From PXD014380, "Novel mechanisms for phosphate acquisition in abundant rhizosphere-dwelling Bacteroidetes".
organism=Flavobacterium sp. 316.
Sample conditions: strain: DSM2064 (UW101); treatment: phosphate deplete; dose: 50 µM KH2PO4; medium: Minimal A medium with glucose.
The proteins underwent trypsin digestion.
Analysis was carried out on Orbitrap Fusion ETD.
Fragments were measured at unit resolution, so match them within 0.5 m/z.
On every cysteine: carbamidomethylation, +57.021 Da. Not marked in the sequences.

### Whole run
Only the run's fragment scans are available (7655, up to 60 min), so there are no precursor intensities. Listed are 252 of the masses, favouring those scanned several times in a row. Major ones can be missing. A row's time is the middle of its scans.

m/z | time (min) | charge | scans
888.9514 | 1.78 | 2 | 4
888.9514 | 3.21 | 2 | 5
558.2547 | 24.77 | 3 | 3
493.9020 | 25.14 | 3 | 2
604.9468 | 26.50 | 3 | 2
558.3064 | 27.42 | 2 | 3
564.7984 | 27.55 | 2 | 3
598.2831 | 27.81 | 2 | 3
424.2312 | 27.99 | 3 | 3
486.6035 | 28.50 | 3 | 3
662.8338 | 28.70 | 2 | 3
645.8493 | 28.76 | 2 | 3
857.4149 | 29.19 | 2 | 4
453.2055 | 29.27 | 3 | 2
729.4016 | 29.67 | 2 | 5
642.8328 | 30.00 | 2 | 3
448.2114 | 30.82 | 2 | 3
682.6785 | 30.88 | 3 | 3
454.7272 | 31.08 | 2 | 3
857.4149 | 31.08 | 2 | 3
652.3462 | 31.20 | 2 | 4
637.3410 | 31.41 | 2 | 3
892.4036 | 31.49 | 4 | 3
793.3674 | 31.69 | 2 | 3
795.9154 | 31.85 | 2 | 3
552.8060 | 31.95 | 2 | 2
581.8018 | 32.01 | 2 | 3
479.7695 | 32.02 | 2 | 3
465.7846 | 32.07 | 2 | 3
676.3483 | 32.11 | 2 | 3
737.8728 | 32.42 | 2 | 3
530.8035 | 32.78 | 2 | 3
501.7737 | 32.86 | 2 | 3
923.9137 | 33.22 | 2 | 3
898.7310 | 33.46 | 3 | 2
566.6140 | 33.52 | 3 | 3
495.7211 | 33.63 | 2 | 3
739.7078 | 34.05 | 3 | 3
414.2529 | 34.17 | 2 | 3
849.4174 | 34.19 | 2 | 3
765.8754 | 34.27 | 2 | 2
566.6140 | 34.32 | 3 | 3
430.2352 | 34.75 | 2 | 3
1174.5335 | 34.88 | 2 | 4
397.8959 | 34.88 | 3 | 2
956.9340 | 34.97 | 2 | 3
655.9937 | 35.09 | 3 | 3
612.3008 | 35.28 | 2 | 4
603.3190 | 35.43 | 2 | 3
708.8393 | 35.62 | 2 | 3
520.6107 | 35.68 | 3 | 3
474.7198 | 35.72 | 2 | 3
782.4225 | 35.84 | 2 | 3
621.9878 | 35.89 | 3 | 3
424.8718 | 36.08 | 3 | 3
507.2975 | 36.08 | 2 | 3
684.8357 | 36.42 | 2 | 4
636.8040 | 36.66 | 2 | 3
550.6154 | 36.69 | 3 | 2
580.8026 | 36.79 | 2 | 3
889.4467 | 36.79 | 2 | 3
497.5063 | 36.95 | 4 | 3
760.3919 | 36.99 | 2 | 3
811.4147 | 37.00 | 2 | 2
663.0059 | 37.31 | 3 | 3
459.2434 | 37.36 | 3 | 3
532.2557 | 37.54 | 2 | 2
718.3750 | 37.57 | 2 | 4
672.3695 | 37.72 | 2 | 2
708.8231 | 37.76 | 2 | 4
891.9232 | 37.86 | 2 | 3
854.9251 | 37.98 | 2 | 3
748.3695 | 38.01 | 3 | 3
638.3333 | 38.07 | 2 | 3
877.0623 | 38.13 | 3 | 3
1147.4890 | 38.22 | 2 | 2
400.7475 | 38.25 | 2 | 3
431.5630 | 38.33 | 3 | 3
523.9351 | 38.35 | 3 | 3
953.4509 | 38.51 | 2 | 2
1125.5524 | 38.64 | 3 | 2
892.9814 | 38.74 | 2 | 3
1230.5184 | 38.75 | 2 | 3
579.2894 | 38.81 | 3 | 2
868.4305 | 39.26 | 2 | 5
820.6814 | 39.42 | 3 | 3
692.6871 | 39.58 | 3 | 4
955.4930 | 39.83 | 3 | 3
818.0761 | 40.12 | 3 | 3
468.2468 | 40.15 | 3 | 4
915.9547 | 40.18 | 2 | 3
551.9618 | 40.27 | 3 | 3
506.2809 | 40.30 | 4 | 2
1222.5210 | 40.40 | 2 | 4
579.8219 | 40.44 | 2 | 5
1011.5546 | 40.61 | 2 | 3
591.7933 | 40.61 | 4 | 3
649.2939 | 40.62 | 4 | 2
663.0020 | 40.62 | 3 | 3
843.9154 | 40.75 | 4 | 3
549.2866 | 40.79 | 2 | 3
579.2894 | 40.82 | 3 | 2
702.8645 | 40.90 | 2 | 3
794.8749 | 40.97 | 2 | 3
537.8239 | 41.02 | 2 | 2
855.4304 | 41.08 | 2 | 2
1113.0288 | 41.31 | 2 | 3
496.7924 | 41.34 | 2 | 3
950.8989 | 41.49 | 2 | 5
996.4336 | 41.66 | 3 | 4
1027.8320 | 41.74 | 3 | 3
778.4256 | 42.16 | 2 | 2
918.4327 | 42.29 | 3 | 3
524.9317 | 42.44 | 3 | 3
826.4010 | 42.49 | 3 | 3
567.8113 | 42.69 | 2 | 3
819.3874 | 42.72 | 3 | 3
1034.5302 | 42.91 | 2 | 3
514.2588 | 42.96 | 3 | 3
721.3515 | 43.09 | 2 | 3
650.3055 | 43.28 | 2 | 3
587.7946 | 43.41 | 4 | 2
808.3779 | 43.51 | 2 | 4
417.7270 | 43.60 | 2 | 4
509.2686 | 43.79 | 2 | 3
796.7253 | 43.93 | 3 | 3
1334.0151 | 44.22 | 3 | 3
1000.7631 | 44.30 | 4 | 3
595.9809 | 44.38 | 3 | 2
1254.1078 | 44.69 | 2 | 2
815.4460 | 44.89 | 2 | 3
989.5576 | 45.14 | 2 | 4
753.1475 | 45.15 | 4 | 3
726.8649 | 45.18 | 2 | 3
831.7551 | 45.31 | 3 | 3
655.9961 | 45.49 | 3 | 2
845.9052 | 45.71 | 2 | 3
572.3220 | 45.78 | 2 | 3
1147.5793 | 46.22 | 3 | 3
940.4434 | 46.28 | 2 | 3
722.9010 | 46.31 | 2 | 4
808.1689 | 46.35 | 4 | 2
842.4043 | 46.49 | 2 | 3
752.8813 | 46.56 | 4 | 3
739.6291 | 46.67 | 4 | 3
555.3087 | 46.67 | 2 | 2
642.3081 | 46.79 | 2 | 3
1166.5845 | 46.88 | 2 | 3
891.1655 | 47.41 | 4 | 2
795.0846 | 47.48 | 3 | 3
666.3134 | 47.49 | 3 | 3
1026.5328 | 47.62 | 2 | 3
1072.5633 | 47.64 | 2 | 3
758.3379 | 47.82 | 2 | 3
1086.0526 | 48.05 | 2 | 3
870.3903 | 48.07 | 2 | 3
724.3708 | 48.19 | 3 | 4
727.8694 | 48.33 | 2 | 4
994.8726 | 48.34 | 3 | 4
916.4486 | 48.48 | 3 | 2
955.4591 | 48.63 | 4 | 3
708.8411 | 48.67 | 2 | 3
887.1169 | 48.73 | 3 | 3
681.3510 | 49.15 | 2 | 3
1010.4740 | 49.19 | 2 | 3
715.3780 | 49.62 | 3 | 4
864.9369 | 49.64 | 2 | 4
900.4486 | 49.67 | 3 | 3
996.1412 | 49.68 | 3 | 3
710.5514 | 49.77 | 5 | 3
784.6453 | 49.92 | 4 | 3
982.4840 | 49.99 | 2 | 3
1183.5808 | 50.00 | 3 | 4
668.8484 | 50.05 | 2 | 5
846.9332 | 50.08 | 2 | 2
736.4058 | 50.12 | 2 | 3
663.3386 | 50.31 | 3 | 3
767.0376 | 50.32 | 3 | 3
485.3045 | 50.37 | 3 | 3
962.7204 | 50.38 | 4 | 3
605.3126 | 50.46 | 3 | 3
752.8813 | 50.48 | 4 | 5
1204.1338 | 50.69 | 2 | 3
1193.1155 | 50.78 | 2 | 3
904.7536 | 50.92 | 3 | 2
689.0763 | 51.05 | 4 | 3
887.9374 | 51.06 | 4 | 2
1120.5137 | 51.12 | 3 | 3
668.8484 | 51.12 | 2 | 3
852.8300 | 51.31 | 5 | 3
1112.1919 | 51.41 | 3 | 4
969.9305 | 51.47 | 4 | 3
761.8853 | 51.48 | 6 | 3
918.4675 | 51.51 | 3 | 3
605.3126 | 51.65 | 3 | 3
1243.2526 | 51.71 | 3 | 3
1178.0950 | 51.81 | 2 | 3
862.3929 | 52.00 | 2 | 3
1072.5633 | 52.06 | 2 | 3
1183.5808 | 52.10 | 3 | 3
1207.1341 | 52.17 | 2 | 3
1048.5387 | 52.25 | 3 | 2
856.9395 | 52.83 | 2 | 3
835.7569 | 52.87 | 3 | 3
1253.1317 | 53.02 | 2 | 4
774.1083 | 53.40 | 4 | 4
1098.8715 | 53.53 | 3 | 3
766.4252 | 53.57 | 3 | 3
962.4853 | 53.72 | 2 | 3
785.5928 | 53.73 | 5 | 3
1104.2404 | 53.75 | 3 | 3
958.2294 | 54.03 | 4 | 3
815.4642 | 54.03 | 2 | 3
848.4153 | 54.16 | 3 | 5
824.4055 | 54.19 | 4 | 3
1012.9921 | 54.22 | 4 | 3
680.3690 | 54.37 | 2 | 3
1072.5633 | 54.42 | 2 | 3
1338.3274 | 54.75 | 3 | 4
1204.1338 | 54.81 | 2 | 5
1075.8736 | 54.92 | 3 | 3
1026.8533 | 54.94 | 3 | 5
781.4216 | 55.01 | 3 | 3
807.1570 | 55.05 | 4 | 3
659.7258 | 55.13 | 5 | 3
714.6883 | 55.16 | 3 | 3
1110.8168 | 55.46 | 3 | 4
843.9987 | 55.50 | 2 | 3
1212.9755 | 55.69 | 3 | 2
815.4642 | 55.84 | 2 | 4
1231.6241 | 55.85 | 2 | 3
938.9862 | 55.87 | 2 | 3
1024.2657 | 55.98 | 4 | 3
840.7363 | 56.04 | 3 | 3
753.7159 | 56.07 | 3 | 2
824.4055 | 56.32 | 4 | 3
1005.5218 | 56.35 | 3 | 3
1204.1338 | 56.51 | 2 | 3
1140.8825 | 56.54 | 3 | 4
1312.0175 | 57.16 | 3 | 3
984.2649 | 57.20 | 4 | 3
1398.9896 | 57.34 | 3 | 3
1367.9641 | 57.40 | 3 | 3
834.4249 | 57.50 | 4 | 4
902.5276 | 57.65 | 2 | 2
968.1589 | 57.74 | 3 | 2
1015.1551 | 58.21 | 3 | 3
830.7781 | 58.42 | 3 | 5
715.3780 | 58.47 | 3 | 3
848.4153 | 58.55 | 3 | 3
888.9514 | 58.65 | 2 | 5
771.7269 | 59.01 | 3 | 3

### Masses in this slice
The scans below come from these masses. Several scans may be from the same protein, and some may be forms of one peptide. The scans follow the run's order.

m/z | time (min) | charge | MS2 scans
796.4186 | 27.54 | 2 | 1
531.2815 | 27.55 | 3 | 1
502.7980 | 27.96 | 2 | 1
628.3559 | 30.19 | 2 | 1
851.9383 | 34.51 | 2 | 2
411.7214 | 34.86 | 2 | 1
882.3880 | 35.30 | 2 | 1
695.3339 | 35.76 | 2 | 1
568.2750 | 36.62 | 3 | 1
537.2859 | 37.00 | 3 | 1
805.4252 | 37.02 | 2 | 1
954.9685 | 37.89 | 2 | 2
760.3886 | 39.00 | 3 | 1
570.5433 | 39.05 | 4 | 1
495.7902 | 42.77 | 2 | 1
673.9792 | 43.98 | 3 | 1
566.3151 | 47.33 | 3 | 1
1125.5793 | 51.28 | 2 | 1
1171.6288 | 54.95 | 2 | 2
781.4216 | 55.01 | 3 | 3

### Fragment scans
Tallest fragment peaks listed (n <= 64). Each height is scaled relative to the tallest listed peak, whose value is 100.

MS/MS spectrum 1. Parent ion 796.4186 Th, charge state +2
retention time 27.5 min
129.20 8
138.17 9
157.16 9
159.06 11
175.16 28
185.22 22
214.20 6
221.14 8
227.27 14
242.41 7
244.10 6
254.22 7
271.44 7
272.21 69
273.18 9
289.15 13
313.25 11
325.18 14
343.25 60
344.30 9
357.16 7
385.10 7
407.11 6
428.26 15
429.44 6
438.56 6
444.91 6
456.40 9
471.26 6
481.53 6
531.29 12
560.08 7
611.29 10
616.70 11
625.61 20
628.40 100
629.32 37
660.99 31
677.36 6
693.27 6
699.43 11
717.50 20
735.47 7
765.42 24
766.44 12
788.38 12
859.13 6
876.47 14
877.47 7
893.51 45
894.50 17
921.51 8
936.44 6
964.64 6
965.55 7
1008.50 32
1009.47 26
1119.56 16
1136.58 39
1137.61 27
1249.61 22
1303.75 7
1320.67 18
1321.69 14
Peaks accounted for: 175.16: y1 +R; 289.15: y2 +N; 531.29: y4 +NK; 628.40: y5 +P; 765.42: y6 +H; 893.51: y7 +Q; 1008.50: y8 +D; 1136.58: y9 +Q; 1249.61: y10 +L; 625.61: y10++; 1320.67: y11 +A; 660.99: y11++; 717.50: y12++ +I; 159.06: b2 +SA; 272.21: b3 +I; 343.25: b4 +A; 456.40: b5 +L; 699.43: b7 +QD; 964.64: b9 +QH; 157.16: y1-H2O; 611.29: y5-NH3; 876.47: y7-NH3; 1119.56: y9-NH3; 254.22: b3-H2O; 325.18: b4-H2O; 244.10: a3; 428.26: a5; 936.44: a9; 788.38: precursor-NH3++; 629.32: y5 isotope; 766.44: y6 isotope; 877.47: y7-NH3 isotope; 894.50: y7 isotope; 1009.47: y8 isotope; 1137.61: y9 isotope; 1321.69: y11 isotope
Best match: SAIALQDQHPNKNR [99%]
Source protein: Aldehyde dehydrogenase (NU08_0214, A0A444W4F7, Flavobacterium anhuiense)

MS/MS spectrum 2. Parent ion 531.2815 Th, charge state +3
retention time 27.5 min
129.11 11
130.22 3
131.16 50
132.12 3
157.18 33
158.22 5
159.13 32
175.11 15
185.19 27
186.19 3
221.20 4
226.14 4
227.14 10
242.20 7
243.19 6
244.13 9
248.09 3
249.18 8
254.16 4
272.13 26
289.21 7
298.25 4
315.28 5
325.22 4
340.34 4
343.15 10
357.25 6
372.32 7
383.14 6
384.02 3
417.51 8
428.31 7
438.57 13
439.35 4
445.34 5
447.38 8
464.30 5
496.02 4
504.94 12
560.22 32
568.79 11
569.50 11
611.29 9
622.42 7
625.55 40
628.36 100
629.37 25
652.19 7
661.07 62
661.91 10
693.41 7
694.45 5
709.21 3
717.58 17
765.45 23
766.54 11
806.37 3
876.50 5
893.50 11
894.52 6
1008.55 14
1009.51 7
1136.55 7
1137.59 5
Same neutral mass as scan 1, at another charge and at about the same time. Shared peaks include that scan's y5, y6, y7, y8, y9, y10++, y11++ and y12++.
Peaks accounted for: 175.11: y1 +R; 289.21: y2 +N; 628.36: y5 +PNK; 765.45: y6 +H; 893.50: y7 +Q; 447.38: y7++; 1008.55: y8 +D; 504.94: y8++; 1136.55: y9 +Q; 568.79: y9++; 625.55: y10++ +L; 661.07: y11++ +A; 717.58: y12++ +I; 159.13: b2 +SA; 272.13: b3 +I; 343.15: b4 +A; 157.18: y1-H2O; 611.29: y5-NH3; 876.50: y7-NH3; 254.16: b3-H2O; 325.22: b4-H2O; 131.16: a2; 244.13: a3; 428.31: a5; 629.37: y5 isotope; 766.54: y6 isotope; 894.52: y7 isotope; 1009.51: y8 isotope; 1137.59: y9 isotope
Best match: SAIALQDQHPNKNR [99%]
Source protein: Aldehyde dehydrogenase (NU08_0214, A0A444W4F7, Flavobacterium anhuiense)

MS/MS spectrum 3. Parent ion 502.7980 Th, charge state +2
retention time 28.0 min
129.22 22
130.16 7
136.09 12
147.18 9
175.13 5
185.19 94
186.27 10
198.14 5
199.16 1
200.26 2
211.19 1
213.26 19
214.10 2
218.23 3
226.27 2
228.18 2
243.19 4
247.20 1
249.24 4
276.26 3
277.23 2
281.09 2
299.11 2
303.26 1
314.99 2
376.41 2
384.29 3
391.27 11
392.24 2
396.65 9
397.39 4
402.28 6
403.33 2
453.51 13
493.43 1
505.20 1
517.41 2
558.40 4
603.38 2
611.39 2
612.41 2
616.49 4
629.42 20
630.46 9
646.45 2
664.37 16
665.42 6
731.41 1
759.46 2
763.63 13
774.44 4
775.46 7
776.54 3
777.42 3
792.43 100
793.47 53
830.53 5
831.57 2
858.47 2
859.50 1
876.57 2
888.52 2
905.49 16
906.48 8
Peaks accounted for: 147.18: y1 +K; 218.23: y2 +A; 402.28: y4 +PS; 558.40: y5 +R; 629.42: y6 +A; 792.43: y7 +Y; 396.65: y7++; 905.49: y8 +L; 453.51: y8++; 213.26: b2 +VL; 603.38: b5 +YAR; 858.47: b8 +PSA; 129.22: y1-H2O; 200.26: y2-H2O; 384.29: y4-H2O; 612.41: y6-NH3; 774.44: y7-H2O; 775.46: y7-NH3; 185.19: a2; 759.46: a7; 830.53: a8; 136.09: immonium Y; 403.33: y4 isotope; 630.46: y6 isotope; 776.54: y7-NH3 isotope; 793.47: y7 isotope; 906.48: y8 isotope
Best match: VLYARPSAK [99%]
Source protein: Asparagine synthetase B (NU08_3385, A0A444VV85, Flavobacterium anhuiense)

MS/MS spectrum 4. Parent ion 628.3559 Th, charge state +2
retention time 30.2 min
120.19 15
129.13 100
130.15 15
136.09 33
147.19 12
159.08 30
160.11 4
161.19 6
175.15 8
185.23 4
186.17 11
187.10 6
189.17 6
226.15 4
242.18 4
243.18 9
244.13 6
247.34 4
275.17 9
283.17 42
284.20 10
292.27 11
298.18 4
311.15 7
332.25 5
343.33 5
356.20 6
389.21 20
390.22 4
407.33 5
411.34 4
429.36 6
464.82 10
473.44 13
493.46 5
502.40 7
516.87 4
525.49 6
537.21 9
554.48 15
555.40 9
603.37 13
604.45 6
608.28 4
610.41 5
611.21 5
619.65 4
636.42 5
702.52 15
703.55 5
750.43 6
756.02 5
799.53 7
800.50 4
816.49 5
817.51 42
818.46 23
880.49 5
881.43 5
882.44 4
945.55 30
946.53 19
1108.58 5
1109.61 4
Peaks accounted for: 147.19: y1 +K; 275.17: y2 +K; 332.25: y3 +G; 389.21: y4 +G; 502.40: y5 +I; 603.37: y6 +T; 702.52: y7 +V; 817.51: y8 +D; 945.55: y9 +K; 473.44: y9++; 1108.58: y10 +Y; 311.15: b2 +FY; 1109.61: b10; 129.13: y1-H2O; 799.53: y8-H2O; 537.21: b4-NH3; 636.42: b5-NH3; 283.17: a2; 411.34: a3; 136.09: immonium Y; 390.22: y4 isotope; 604.45: y6 isotope; 703.55: y7 isotope; 818.46: y8 isotope; 946.53: y9 isotope
Best match: FYKDVTIGGKK [99%]
Source protein: Asparagine synthetase B (NU08_3385, A0A444VV85, Flavobacterium anhuiense)

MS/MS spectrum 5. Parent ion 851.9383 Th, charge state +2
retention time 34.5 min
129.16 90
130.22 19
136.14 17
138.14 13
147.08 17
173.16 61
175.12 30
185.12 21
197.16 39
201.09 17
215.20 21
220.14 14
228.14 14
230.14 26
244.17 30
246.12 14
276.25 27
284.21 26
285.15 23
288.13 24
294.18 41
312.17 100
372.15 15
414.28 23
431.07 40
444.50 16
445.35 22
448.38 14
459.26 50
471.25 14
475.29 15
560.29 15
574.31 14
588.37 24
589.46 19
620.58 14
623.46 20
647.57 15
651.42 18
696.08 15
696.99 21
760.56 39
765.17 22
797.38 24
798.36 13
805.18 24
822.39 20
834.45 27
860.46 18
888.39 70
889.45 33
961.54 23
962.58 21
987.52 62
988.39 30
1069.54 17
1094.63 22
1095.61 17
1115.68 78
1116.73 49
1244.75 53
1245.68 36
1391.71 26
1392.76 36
Peaks accounted for: 288.13: y2 +IR; 760.56: y7; 888.39: y8 +Q; 987.52: y9 +V; 1115.68: y10 +K; 1244.75: y11 +E; 1391.71: y12 +F; 312.17: b3 +SSH; 459.26: b4 +F; 588.37: b5 +E; 294.18: b3-H2O; 797.38: b7-H2O; 147.08: a2; 284.21: a3; 560.29: a5; 175.12: y1 or b2; 765.17: y13++ or b14++; 798.36: b7-H2O isotope; 889.45: y8 isotope; 988.39: y9 isotope; 1116.73: y10 isotope; 1245.68: y11 isotope
Best match: SSHFEKVQGVNAMIR [99%]
Source protein: Aldehyde dehydrogenase (NU08_0214, A0A444W4F7, Flavobacterium anhuiense)

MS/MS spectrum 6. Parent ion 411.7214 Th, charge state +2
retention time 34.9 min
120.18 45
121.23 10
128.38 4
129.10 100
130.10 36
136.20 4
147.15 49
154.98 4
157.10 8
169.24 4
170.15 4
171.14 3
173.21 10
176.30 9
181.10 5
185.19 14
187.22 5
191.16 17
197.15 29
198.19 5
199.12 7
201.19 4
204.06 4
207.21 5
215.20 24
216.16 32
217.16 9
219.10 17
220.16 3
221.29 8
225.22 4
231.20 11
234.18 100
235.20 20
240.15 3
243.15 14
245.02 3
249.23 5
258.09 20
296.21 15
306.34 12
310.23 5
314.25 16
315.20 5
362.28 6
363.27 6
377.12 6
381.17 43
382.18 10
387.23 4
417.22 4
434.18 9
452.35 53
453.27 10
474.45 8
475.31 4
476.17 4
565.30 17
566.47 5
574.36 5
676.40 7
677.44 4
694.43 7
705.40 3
Peaks accounted for: 147.15: y1 +K; 234.18: y2 +S; 381.17: y3 +F; 452.35: y4 +A; 565.30: y5 +I; 694.43: y6 +E; 129.10: b2 +GA; 258.09: b3 +E; 216.16: y2-H2O; 363.27: y3-H2O; 240.15: b3-H2O; 120.18: immonium F; 382.18: y3 isotope; 453.27: y4 isotope; 566.47: y5 isotope
Best match: GAEIAFSK [98%]
Source protein: Por secretion system C-terminal sorting domain-containing protein (SAMN02927916_1523, A0ABY0LIW0, Flavobacterium anhuiense)

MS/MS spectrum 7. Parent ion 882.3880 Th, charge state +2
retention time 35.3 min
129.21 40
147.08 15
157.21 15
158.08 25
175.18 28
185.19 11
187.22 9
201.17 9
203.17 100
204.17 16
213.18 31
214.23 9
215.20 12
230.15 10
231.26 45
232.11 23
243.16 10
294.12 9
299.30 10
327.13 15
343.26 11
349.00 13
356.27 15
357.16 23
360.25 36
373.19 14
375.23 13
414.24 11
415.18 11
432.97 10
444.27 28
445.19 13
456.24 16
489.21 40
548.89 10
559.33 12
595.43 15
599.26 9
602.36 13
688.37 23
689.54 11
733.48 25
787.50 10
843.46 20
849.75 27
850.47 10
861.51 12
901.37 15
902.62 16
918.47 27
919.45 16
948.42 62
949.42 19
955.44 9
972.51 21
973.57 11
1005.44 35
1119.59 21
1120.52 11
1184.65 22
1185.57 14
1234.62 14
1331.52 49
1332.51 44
Peaks accounted for: 175.18: y1 +R; 360.25: y3 +QG; 489.21: y4 +E; 602.36: y5 +I; 733.48: y6 +M; 861.51: y7 +Q; 918.47: y8 +G; 1005.44: y9 +S; 1119.59: y10 +N; 1234.62: y11 +D; 1331.52: y12 +P; 432.97: b4; 157.21: y1-H2O; 158.08: y1-NH3; 215.20: y2-NH3; 343.26: y3-NH3; 843.46: y7-H2O; 901.37: y8-NH3; 919.45: y8 isotope; 1120.52: y10 isotope; 1332.51: y12 isotope
Best match: M(ox)VADPDNSGQMIEQGR [99%]
Source protein: Protozoan/cyanobacterial globin family protein (BB050_03887, A0A444VTP0, Flavobacterium anhuiense)

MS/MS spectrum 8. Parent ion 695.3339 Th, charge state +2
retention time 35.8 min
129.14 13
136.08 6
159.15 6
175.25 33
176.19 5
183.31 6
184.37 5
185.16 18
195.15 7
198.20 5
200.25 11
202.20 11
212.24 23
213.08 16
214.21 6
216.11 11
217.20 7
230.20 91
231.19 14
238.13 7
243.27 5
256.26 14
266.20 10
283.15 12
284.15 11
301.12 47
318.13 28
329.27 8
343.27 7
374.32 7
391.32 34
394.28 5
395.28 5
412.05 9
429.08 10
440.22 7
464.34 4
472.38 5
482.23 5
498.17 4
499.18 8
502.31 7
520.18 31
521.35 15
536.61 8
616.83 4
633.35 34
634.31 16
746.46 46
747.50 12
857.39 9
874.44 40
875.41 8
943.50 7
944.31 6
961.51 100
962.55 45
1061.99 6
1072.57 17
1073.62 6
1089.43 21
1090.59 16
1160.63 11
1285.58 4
Peaks accounted for: 175.25: y1 +R; 391.32: y3 +SE; 520.18: y4 +E; 633.35: y5 +L; 746.46: y6 +L; 874.44: y7 +Q; 961.51: y8 +S; 1089.43: y9 +Q; 1160.63: y10 +A; 230.20: b2 +DN; 301.12: b3 +A; 429.08: b4 +Q; 502.31: y4-H2O; 857.39: y7-NH3; 943.50: y8-H2O; 472.38: y8-H2O++; 1072.57: y9-NH3; 212.24: b2-H2O; 283.15: b3-H2O; 412.05: b4-NH3; 498.17: b5-H2O; 499.18: b5-NH3; 202.20: a2; 634.31: y5 isotope; 747.50: y6 isotope; 875.41: y7 isotope; 962.55: y8 isotope; 1073.62: y9-NH3 isotope; 1090.59: y9 isotope
Best match: DNAQSQLLESER [99%]
Source protein: Protein GldO (NU08_1357, A0A444W214, Flavobacterium anhuiense)

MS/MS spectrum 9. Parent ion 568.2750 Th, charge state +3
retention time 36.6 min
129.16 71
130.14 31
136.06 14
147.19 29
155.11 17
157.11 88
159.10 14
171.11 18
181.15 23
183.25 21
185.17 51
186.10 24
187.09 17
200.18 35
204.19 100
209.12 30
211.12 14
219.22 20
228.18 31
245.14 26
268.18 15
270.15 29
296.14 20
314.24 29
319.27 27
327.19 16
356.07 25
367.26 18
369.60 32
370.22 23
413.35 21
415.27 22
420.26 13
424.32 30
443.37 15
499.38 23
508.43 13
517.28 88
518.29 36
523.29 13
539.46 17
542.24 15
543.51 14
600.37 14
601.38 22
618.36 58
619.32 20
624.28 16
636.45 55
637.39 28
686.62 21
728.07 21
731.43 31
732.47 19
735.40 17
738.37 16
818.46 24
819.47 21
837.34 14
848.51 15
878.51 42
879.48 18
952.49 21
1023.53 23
Peaks accounted for: 147.19: y1 +K; 204.19: y2 +G; 319.27: y3 +D; 420.26: y4 +T; 517.28: y5 +P; 618.36: y6 +T; 731.43: y7 +I; 878.51: y8 +F; 508.43: y9++ +H; 686.62: y13++; 185.17: b2 +SP; 413.35: b8++; 543.51: b10++ +FI; 129.16: y1-H2O; 600.37: y6-H2O; 157.11: a2; 499.38: y9-H2O++ or y5-H2O; 601.38: y11++ or y6-NH3; 518.29: y5 isotope; 619.32: y6 isotope; 732.47: y7 isotope; 879.48: y8 isotope
Best match: SPM(ox)VADAHFITPTDGK [99%]
Source protein: a variant or close relative of Endonuclease I (BWK62_11260, A0A246G8Y2, Flavobacterium columnare)

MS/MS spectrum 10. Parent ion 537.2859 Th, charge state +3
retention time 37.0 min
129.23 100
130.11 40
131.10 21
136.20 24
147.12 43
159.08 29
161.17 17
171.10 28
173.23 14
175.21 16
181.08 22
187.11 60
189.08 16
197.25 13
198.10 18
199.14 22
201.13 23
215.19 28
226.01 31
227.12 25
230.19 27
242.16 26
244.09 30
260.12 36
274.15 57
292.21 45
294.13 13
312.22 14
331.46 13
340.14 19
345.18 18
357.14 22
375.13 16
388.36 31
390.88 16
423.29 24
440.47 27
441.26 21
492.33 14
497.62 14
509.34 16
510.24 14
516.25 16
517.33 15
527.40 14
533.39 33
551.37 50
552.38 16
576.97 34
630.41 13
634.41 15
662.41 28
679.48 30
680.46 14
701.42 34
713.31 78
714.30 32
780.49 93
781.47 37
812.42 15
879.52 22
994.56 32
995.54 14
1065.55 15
Peaks accounted for: nothing assigned
Best match: not identified

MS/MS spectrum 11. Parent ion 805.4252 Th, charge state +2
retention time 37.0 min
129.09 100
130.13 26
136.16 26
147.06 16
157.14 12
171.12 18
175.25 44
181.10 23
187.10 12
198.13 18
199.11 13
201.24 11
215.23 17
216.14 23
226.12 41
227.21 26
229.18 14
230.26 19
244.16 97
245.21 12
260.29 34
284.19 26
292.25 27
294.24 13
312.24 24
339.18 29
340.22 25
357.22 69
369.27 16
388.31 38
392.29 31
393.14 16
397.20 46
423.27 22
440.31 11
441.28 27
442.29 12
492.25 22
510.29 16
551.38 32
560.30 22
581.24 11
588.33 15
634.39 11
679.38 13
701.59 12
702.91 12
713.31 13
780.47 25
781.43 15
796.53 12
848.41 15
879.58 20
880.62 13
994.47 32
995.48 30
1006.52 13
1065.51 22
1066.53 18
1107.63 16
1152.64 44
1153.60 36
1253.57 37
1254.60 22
Peaks accounted for: nothing assigned
Best match: not identified

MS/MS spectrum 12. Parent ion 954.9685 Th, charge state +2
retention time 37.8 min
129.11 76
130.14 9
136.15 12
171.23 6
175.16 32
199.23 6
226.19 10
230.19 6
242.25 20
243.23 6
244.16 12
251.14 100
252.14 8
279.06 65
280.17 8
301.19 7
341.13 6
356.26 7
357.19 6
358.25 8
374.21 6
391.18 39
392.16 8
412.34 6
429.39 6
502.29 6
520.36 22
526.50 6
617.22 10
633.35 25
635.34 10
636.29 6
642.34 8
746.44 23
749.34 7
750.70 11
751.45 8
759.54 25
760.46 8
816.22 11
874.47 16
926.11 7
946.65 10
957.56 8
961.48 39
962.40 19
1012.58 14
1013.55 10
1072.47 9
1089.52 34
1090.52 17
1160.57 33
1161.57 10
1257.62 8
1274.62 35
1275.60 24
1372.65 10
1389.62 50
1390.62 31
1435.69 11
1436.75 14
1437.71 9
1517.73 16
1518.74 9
Against scan 8, this peptide measures about 519.27 Da heavier. Shared peaks include scan 8's y1, y3, y5, y6, y7, y8, y9 and y10. Moved by the same mass: that scan's b2 to 749.34 (b6 here).
Peaks accounted for: 175.16: y1 +R; 391.18: y3 +SE; 633.35: y5 +LE; 746.44: y6 +L; 874.47: y7 +Q; 961.48: y8 +S; 1089.52: y9 +Q; 1160.57: y10 +A; 1274.62: y11 +N; 1389.62: y12 +D; 1517.73: y13 +K; 759.54: y13++; 816.22: y14++ +I; 279.06: b2 +DY; 392.16: b3 +I; 635.34: b5 +KD; 749.34: b6 +N; 1518.74: b13; 1072.47: y9-NH3; 1257.62: y11-NH3; 617.22: b5-H2O; 251.14: a2; 520.36: b4 or y4; 1372.65: b12-NH3 or y12-NH3; 136.15: immonium Y; 962.40: y8 isotope; 1090.52: y9 isotope; 1161.57: y10 isotope; 1275.60: y11 isotope; 1390.62: y12 isotope
Best match: DYIKDNAQSQLLESER [99%]
Source protein: Protein GldO (NU08_1357, A0A444W214, Flavobacterium anhuiense)

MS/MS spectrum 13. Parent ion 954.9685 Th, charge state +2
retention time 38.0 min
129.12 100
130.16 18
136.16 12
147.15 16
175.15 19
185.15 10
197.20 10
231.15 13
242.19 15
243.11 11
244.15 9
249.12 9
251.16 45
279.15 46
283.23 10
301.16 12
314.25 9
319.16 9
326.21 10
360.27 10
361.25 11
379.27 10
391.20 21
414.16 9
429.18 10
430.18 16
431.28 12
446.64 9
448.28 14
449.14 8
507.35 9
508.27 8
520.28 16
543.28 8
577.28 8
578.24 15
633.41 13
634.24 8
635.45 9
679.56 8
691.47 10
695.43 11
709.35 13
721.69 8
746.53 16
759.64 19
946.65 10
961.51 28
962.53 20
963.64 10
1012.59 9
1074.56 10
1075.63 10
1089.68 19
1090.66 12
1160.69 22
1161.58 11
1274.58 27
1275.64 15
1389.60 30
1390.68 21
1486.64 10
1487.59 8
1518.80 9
Same precursor as scan 12 and at about the same time. Shared peaks include that scan's y5, y6, y8, y9, y10, y11, y12 and y13++.
Peaks accounted for: 175.15: y1 +R; 391.20: y3 +SE; 633.41: y5 +LE; 746.53: y6 +L; 961.51: y8 +SQ; 1089.68: y9 +Q; 1160.69: y10 +A; 1274.58: y11 +N; 1389.60: y12 +D; 759.64: y13++ +K; 279.15: b2 +DY; 635.45: b5 +IKD; 1518.80: b13; 251.16: a2; 520.28: y4 or b4; 695.43: y12++ or b12++; 136.16: immonium Y; 962.53: y8 isotope; 1090.66: y9 isotope; 1161.58: y10 isotope; 1275.64: y11 isotope; 1390.68: y12 isotope
Best match: DYIKDNAQSQLLESER [99%]
Source protein: Protein GldO (NU08_1357, A0A444W214, Flavobacterium anhuiense)

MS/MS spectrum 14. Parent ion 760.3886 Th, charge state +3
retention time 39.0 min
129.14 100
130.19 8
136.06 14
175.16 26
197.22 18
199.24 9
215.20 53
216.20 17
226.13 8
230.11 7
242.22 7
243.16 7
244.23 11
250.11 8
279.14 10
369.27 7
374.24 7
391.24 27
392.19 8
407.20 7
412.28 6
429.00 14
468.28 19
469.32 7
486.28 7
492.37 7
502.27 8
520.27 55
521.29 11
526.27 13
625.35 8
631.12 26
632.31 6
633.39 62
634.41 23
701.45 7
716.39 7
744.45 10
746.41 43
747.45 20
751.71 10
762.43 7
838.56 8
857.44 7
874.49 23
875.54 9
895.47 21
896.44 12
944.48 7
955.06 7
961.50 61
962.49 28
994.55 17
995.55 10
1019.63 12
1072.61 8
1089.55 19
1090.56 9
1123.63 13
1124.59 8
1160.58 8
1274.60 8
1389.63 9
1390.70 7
Against scan 12, the neutral mass is about 370.22 Da heavier. Recurring here: scan 12's y5, y6, y7, y8, y9, y10, y11 and y12. Shifted by that mass: that scan's b3 to 762.43 (b6 here).
Peaks accounted for: 175.16: y1 +R; 391.24: y3 +SE; 520.27: y4 +E; 633.39: y5 +L; 746.41: y6 +L; 874.49: y7 +Q; 961.50: y8 +S; 1089.55: y9 +Q; 1160.58: y10 +A; 1274.60: y11 +N; 1389.63: y12 +D; 955.06: y16++; 243.16: b2 +EI; 486.28: b4 +KD; 762.43: b6 +YI; 502.27: y4-H2O; 857.44: y7-NH3; 944.48: y8-NH3; 1072.61: y9-NH3; 226.13: b2-NH3; 468.28: b4-H2O; 744.45: b6-H2O; 215.20: a2; 136.06: immonium Y; 392.19: y3 isotope; 521.29: y4 isotope; 634.41: y5 isotope; 747.45: y6 isotope; 875.54: y7 isotope; 962.49: y8 isotope; 1090.56: y9 isotope; 1390.70: y12 isotope
Best match: EIKDYIKDNAQSQLLESER [99%]
Source protein: Protein GldO (NU08_1357, A0A444W214, Flavobacterium anhuiense)

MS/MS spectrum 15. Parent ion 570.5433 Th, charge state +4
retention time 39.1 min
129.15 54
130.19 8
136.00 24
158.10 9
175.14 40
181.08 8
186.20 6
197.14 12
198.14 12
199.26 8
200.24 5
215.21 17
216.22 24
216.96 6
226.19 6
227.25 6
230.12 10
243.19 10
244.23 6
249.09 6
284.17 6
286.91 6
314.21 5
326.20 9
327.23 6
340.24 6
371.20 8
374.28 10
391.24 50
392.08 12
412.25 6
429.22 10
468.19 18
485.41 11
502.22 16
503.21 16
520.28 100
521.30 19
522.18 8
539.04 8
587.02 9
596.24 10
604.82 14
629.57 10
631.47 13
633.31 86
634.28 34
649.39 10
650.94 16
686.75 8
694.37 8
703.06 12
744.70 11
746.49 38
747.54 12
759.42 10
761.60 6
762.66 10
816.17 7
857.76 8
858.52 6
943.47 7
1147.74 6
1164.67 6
The same neutral mass as scan 14, at another charge and at about the same time. Shared peaks include scan 14's b2, y1, y3, y4, y5 and y6.
Peaks accounted for: 175.14: y1 +R; 391.24: y3 +SE; 520.28: y4 +E; 633.31: y5 +L; 746.49: y6 +L; 759.42: y13++; 816.17: y14++ +I; 243.19: b2 +EI; 371.20: b3 +K; 186.20: b3++; 649.39: b5 +DY; 596.24: b10++; 158.10: y1-NH3; 502.22: y4-H2O; 943.47: y8-H2O; 468.19: b4-H2O; 587.02: b10-H2O++; 650.94: b11-H2O++; 694.37: b12-H2O++; 215.21: a2; 136.00: immonium Y; 392.08: y3 isotope; 521.30: y4 isotope; 634.28: y5 isotope; 747.54: y6 isotope
Best match: EIKDYIKDNAQSQLLESER [99%]
Source protein: Protein GldO (NU08_1357, A0A444W214, Flavobacterium anhuiense)

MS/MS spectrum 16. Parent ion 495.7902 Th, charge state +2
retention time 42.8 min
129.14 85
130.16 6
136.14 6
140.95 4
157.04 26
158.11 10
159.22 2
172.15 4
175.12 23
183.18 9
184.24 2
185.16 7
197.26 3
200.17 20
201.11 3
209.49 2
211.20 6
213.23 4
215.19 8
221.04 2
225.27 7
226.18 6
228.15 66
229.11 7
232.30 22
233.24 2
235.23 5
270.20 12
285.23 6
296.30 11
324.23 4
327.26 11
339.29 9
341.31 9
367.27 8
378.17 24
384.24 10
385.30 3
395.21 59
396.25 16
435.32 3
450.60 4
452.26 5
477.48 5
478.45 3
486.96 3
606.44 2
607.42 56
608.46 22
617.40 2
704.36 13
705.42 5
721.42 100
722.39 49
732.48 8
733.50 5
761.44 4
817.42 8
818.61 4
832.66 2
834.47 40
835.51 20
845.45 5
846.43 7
Peaks accounted for: 175.12: y1 +R; 232.30: y2 +G; 395.21: y3 +Y; 607.42: y5 +IV; 721.42: y6 +N; 834.47: y7 +I; 157.04: b2 +GV; 270.20: b3 +I; 384.24: b4 +N; 215.19: y2-NH3; 378.17: y3-NH3; 704.36: y6-NH3; 817.42: y7-NH3; 367.27: b4-NH3; 129.14: a2; 136.14: immonium Y; 385.30: b4 isotope; 396.25: y3 isotope; 608.46: y5 isotope; 705.42: y6-NH3 isotope; 722.39: y6 isotope; 818.61: y7-NH3 isotope; 835.51: y7 isotope
Best match: GVINIVYGR [99%]
Source protein: Aldehyde dehydrogenase (NU08_0214, A0A444W4F7, Flavobacterium anhuiense)

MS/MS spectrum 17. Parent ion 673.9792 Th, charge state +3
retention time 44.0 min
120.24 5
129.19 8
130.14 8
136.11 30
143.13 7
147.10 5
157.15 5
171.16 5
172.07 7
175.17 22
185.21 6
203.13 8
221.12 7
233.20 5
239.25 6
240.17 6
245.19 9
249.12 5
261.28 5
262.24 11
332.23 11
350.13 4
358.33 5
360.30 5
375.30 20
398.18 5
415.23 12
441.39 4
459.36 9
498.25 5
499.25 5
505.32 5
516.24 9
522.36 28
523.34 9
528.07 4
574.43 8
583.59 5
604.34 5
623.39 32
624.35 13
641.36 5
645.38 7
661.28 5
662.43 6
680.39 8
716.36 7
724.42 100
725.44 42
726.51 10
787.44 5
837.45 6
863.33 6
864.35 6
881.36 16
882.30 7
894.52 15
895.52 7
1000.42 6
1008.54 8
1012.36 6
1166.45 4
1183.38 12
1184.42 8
Peaks accounted for: 175.17: y1 +R; 262.24: y2 +S; 375.30: y3 +I; 522.36: y4 +F; 623.39: y5 +T; 724.42: y6 +T; 837.45: y7 +I; 894.52: y8 +G; 1008.54: y9 +N; 415.23: b3 +YNH; 516.24: b4 +T; 881.36: b7 +YSD; 441.39: b7++; 1012.36: b8 +M; 1183.38: b10 +NG; 157.15: y1-H2O; 245.19: y2-NH3; 358.33: y3-NH3; 398.18: b3-NH3; 661.28: b5-H2O; 863.33: b7-H2O; 1166.45: b10-NH3; 120.24: immonium F; 136.11: immonium Y; 523.34: y4 isotope; 624.35: y5 isotope; 725.44: y6 isotope; 882.30: b7 isotope; 895.52: y8 isotope; 1184.42: b10 isotope
Best match: YNHTYSDMNGITTFISR [99%]
Source protein: Por secretion system C-terminal sorting domain-containing protein (SAMN02927916_1523, A0ABY0LIW0, Flavobacterium anhuiense)

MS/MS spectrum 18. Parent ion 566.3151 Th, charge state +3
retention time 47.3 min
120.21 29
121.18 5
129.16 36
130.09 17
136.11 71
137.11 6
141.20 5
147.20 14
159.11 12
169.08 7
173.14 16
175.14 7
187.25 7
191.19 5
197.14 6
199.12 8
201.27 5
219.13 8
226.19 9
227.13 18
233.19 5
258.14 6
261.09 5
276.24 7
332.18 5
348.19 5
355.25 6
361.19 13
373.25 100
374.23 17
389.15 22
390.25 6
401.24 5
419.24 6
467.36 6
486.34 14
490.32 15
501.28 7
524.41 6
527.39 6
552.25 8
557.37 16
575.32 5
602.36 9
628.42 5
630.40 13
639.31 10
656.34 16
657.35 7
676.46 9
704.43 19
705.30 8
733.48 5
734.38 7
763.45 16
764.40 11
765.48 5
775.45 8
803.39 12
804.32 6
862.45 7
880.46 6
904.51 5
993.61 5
Peaks accounted for: 147.20: y1 +K; 276.24: y2 +E; 373.25: y3 +P; 187.25: y3++; 486.34: y4 +I; 557.37: y5 +A; 704.43: y6 +F; 904.51: y8 +SL; 467.36: b5; 630.40: b6 +Y; 880.46: b8 +YS; 993.61: b9 +L; 129.16: y1-H2O; 258.14: y2-H2O; 355.25: y3-H2O; 775.45: b7-H2O; 862.45: b8-H2O; 602.36: a6; 120.21: immonium F; 136.11: immonium Y; 374.23: y3 isotope; 705.30: y6 isotope
Best match: K(me)VPAGYYSLFAIPEK [55%] / another sequence or form [45%]
Source protein: Asparagine synthetase B (NU08_3385, A0A444VV85, Flavobacterium anhuiense), if the peptide is right

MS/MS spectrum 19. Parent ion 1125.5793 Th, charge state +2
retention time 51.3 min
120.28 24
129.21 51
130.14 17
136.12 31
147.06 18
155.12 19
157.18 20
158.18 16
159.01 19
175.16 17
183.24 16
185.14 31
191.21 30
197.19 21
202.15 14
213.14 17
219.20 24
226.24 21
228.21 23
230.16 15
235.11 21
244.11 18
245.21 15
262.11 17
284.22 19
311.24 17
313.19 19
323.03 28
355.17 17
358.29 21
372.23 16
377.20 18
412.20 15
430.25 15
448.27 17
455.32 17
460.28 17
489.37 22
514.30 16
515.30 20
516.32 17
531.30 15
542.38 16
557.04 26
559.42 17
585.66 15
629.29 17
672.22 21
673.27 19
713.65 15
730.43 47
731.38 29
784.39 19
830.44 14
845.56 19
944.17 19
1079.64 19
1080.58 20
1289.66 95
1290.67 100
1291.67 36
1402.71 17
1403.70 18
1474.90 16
Peaks accounted for: 175.16: y1 +R; 262.11: y2 +S; 489.37: y4 +LN; 730.43: y6 +QI; 845.56: y7 +D; 1079.64: y9 +SF; 1289.66: y11 +PI; 1402.71: y12 +L; 219.20: b2 +AF; 448.27: b4 +ND; 157.18: y1-H2O; 358.29: y3-H2O; 430.25: b4-H2O; 559.42: b5-NH3; 830.44: b8-H2O; 191.21: a2; 120.28: immonium F; 731.38: y6 isotope; 1403.70: y12 isotope
Best match: AFNDKNSALPISFDQILNSR [99%]
Source protein: a variant or close relative of Protein GldO (NU08_1357, A0A444W214, Flavobacterium anhuiense)

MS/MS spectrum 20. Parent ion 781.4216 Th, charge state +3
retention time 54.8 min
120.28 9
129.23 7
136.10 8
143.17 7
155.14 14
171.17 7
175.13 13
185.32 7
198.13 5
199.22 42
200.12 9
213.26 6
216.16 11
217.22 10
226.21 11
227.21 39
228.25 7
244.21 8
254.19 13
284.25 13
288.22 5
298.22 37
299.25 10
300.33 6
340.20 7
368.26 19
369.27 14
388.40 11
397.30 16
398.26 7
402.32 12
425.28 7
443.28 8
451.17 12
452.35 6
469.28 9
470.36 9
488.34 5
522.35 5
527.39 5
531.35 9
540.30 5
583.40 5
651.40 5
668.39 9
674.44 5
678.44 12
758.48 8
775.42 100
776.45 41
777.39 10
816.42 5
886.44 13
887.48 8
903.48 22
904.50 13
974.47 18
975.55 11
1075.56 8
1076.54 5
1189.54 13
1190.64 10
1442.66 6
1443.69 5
Peaks accounted for: 175.13: y1 +R; 288.22: y2 +L; 402.32: y3 +N; 531.35: y4 +E; 775.42: y6 +PF; 388.40: y6++; 903.48: y7 +Q; 974.47: y8 +A; 1075.56: y9 +T; 1189.54: y10 +N; 1442.66: y13 +PGV; 227.21: b2 +II; 298.22: b3 +A; 397.30: b4 +V; 758.48: y6-NH3; 886.44: y7-NH3; 199.22: a2; 678.44: y5 or b7-H2O; 120.28: immonium F; 776.45: y6 isotope; 887.48: y7-NH3 isotope; 904.50: y7 isotope; 975.55: y8 isotope; 1076.54: y9 isotope; 1190.64: y10 isotope; 1443.69: y13 isotope
Best match: IIAVLDAGFPGVNTAQPFENLR [99%]
Source protein: Por secretion system C-terminal sorting domain-containing protein (SAMN02927916_1523, A0ABY0LIW0, Flavobacterium anhuiense)

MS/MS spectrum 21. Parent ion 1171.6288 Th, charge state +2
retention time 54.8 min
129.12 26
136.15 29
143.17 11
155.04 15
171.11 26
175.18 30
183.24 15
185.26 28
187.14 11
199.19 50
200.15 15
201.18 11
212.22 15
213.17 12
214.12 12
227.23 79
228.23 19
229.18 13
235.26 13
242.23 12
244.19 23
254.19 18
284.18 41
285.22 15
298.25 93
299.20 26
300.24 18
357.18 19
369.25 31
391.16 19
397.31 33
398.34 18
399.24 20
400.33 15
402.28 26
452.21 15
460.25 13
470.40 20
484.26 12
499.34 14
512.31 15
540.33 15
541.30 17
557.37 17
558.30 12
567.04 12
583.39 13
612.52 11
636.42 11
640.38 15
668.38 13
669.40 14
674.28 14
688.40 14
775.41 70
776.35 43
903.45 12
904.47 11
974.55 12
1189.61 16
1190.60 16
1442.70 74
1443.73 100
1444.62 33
Same neutral mass as scan 20, in a different charge state and at about the same time. The peaks in common include scan 20's b4, y1, y3, y6, y7, y8, y10 and y13.
Peaks accounted for: 175.18: y1 +R; 402.28: y3 +NL; 775.41: y6 +PFE; 903.45: y7 +Q; 974.55: y8 +A; 1189.61: y10 +NT; 1442.70: y13 +PGV; 227.23: b2 +II; 298.25: b3 +A; 397.31: b4 +V; 199.19: a2; 369.25: a4; 668.38: a7; 776.35: y6 isotope
Best match: IIAVLDAGFPGVNTAQPFENLR [90%]
Source protein: Por secretion system C-terminal sorting domain-containing protein (SAMN02927916_1523, A0ABY0LIW0, Flavobacterium anhuiense)

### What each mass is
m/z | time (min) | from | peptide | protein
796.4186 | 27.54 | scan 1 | SAIALQDQHPNKNR | Aldehyde dehydrogenase (A0A444W4F7)
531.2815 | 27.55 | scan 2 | SAIALQDQHPNKNR | Aldehyde dehydrogenase (A0A444W4F7)
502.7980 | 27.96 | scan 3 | VLYARPSAK | Asparagine synthetase B (A0A444VV85)
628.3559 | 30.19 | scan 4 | FYKDVTIGGKK | Asparagine synthetase B (A0A444VV85)
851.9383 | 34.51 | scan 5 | SSHFEKVQGVNAMIR | Aldehyde dehydrogenase (A0A444W4F7)
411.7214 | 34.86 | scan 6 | GAEIAFSK | Por secretion system C-terminal sorting domain-containing protein (A0ABY0LIW0)
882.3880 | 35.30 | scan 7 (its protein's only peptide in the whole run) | M(ox)VADPDNSGQMIEQGR | Protozoan/cyanobacterial globin family protein (A0A444VTP0) (rests on one peptide)
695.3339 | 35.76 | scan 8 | DNAQSQLLESER | Protein GldO (A0A444W214)
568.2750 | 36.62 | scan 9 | SPM(ox)VADAHFITPTDGK | a variant or close relative of Endonuclease I (A0A246G8Y2)
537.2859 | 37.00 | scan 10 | unknown | -
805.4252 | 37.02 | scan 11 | unknown | -
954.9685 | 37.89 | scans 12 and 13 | DYIKDNAQSQLLESER | Protein GldO (A0A444W214)
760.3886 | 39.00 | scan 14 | EIKDYIKDNAQSQLLESER | Protein GldO (A0A444W214)
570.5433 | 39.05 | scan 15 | EIKDYIKDNAQSQLLESER | Protein GldO (A0A444W214)
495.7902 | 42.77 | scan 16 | GVINIVYGR | Aldehyde dehydrogenase (A0A444W4F7)
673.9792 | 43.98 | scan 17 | YNHTYSDMNGITTFISR | Por secretion system C-terminal sorting domain-containing protein (A0ABY0LIW0)
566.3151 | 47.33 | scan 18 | K(me)VPAGYYSLFAIPEK (uncertain) | Asparagine synthetase B (A0A444VV85), if the peptide is right
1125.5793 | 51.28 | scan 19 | AFNDKNSALPISFDQILNSR | a variant or close relative of Protein GldO (A0A444W214)
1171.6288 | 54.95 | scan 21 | IIAVLDAGFPGVNTAQPFENLR | Por secretion system C-terminal sorting domain-containing protein (A0ABY0LIW0)
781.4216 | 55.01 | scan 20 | IIAVLDAGFPGVNTAQPFENLR | Por secretion system C-terminal sorting domain-containing protein (A0ABY0LIW0)

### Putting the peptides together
- Scans 1, 2, 5 and 16: 3 peptides of Aldehyde dehydrogenase (NU08_0214, A0A444W4F7, Flavobacterium anhuiense). These scans cover residues 145-159, 219-227 and 252-265 of its 526 residues.
- Scans 3 and 4: 2 peptides of Asparagine synthetase B (NU08_3385, A0A444VV85, Flavobacterium anhuiense). These scans cover residues 57-65 and 92-102 of its 187 residues. Scan 18 may belong here too.
- Scans 6, 17, 20 and 21: 3 peptides of Por secretion system C-terminal sorting domain-containing protein (SAMN02927916_1523, A0ABY0LIW0, Flavobacterium anhuiense). These scans cover residues 172-193 and 291-315 of its 535 residues.
- Scans 8, 12, 13, 14, 15 and 19: 4 peptides of Protein GldO (NU08_1357, A0A444W214, Flavobacterium anhuiense) or of its close relatives.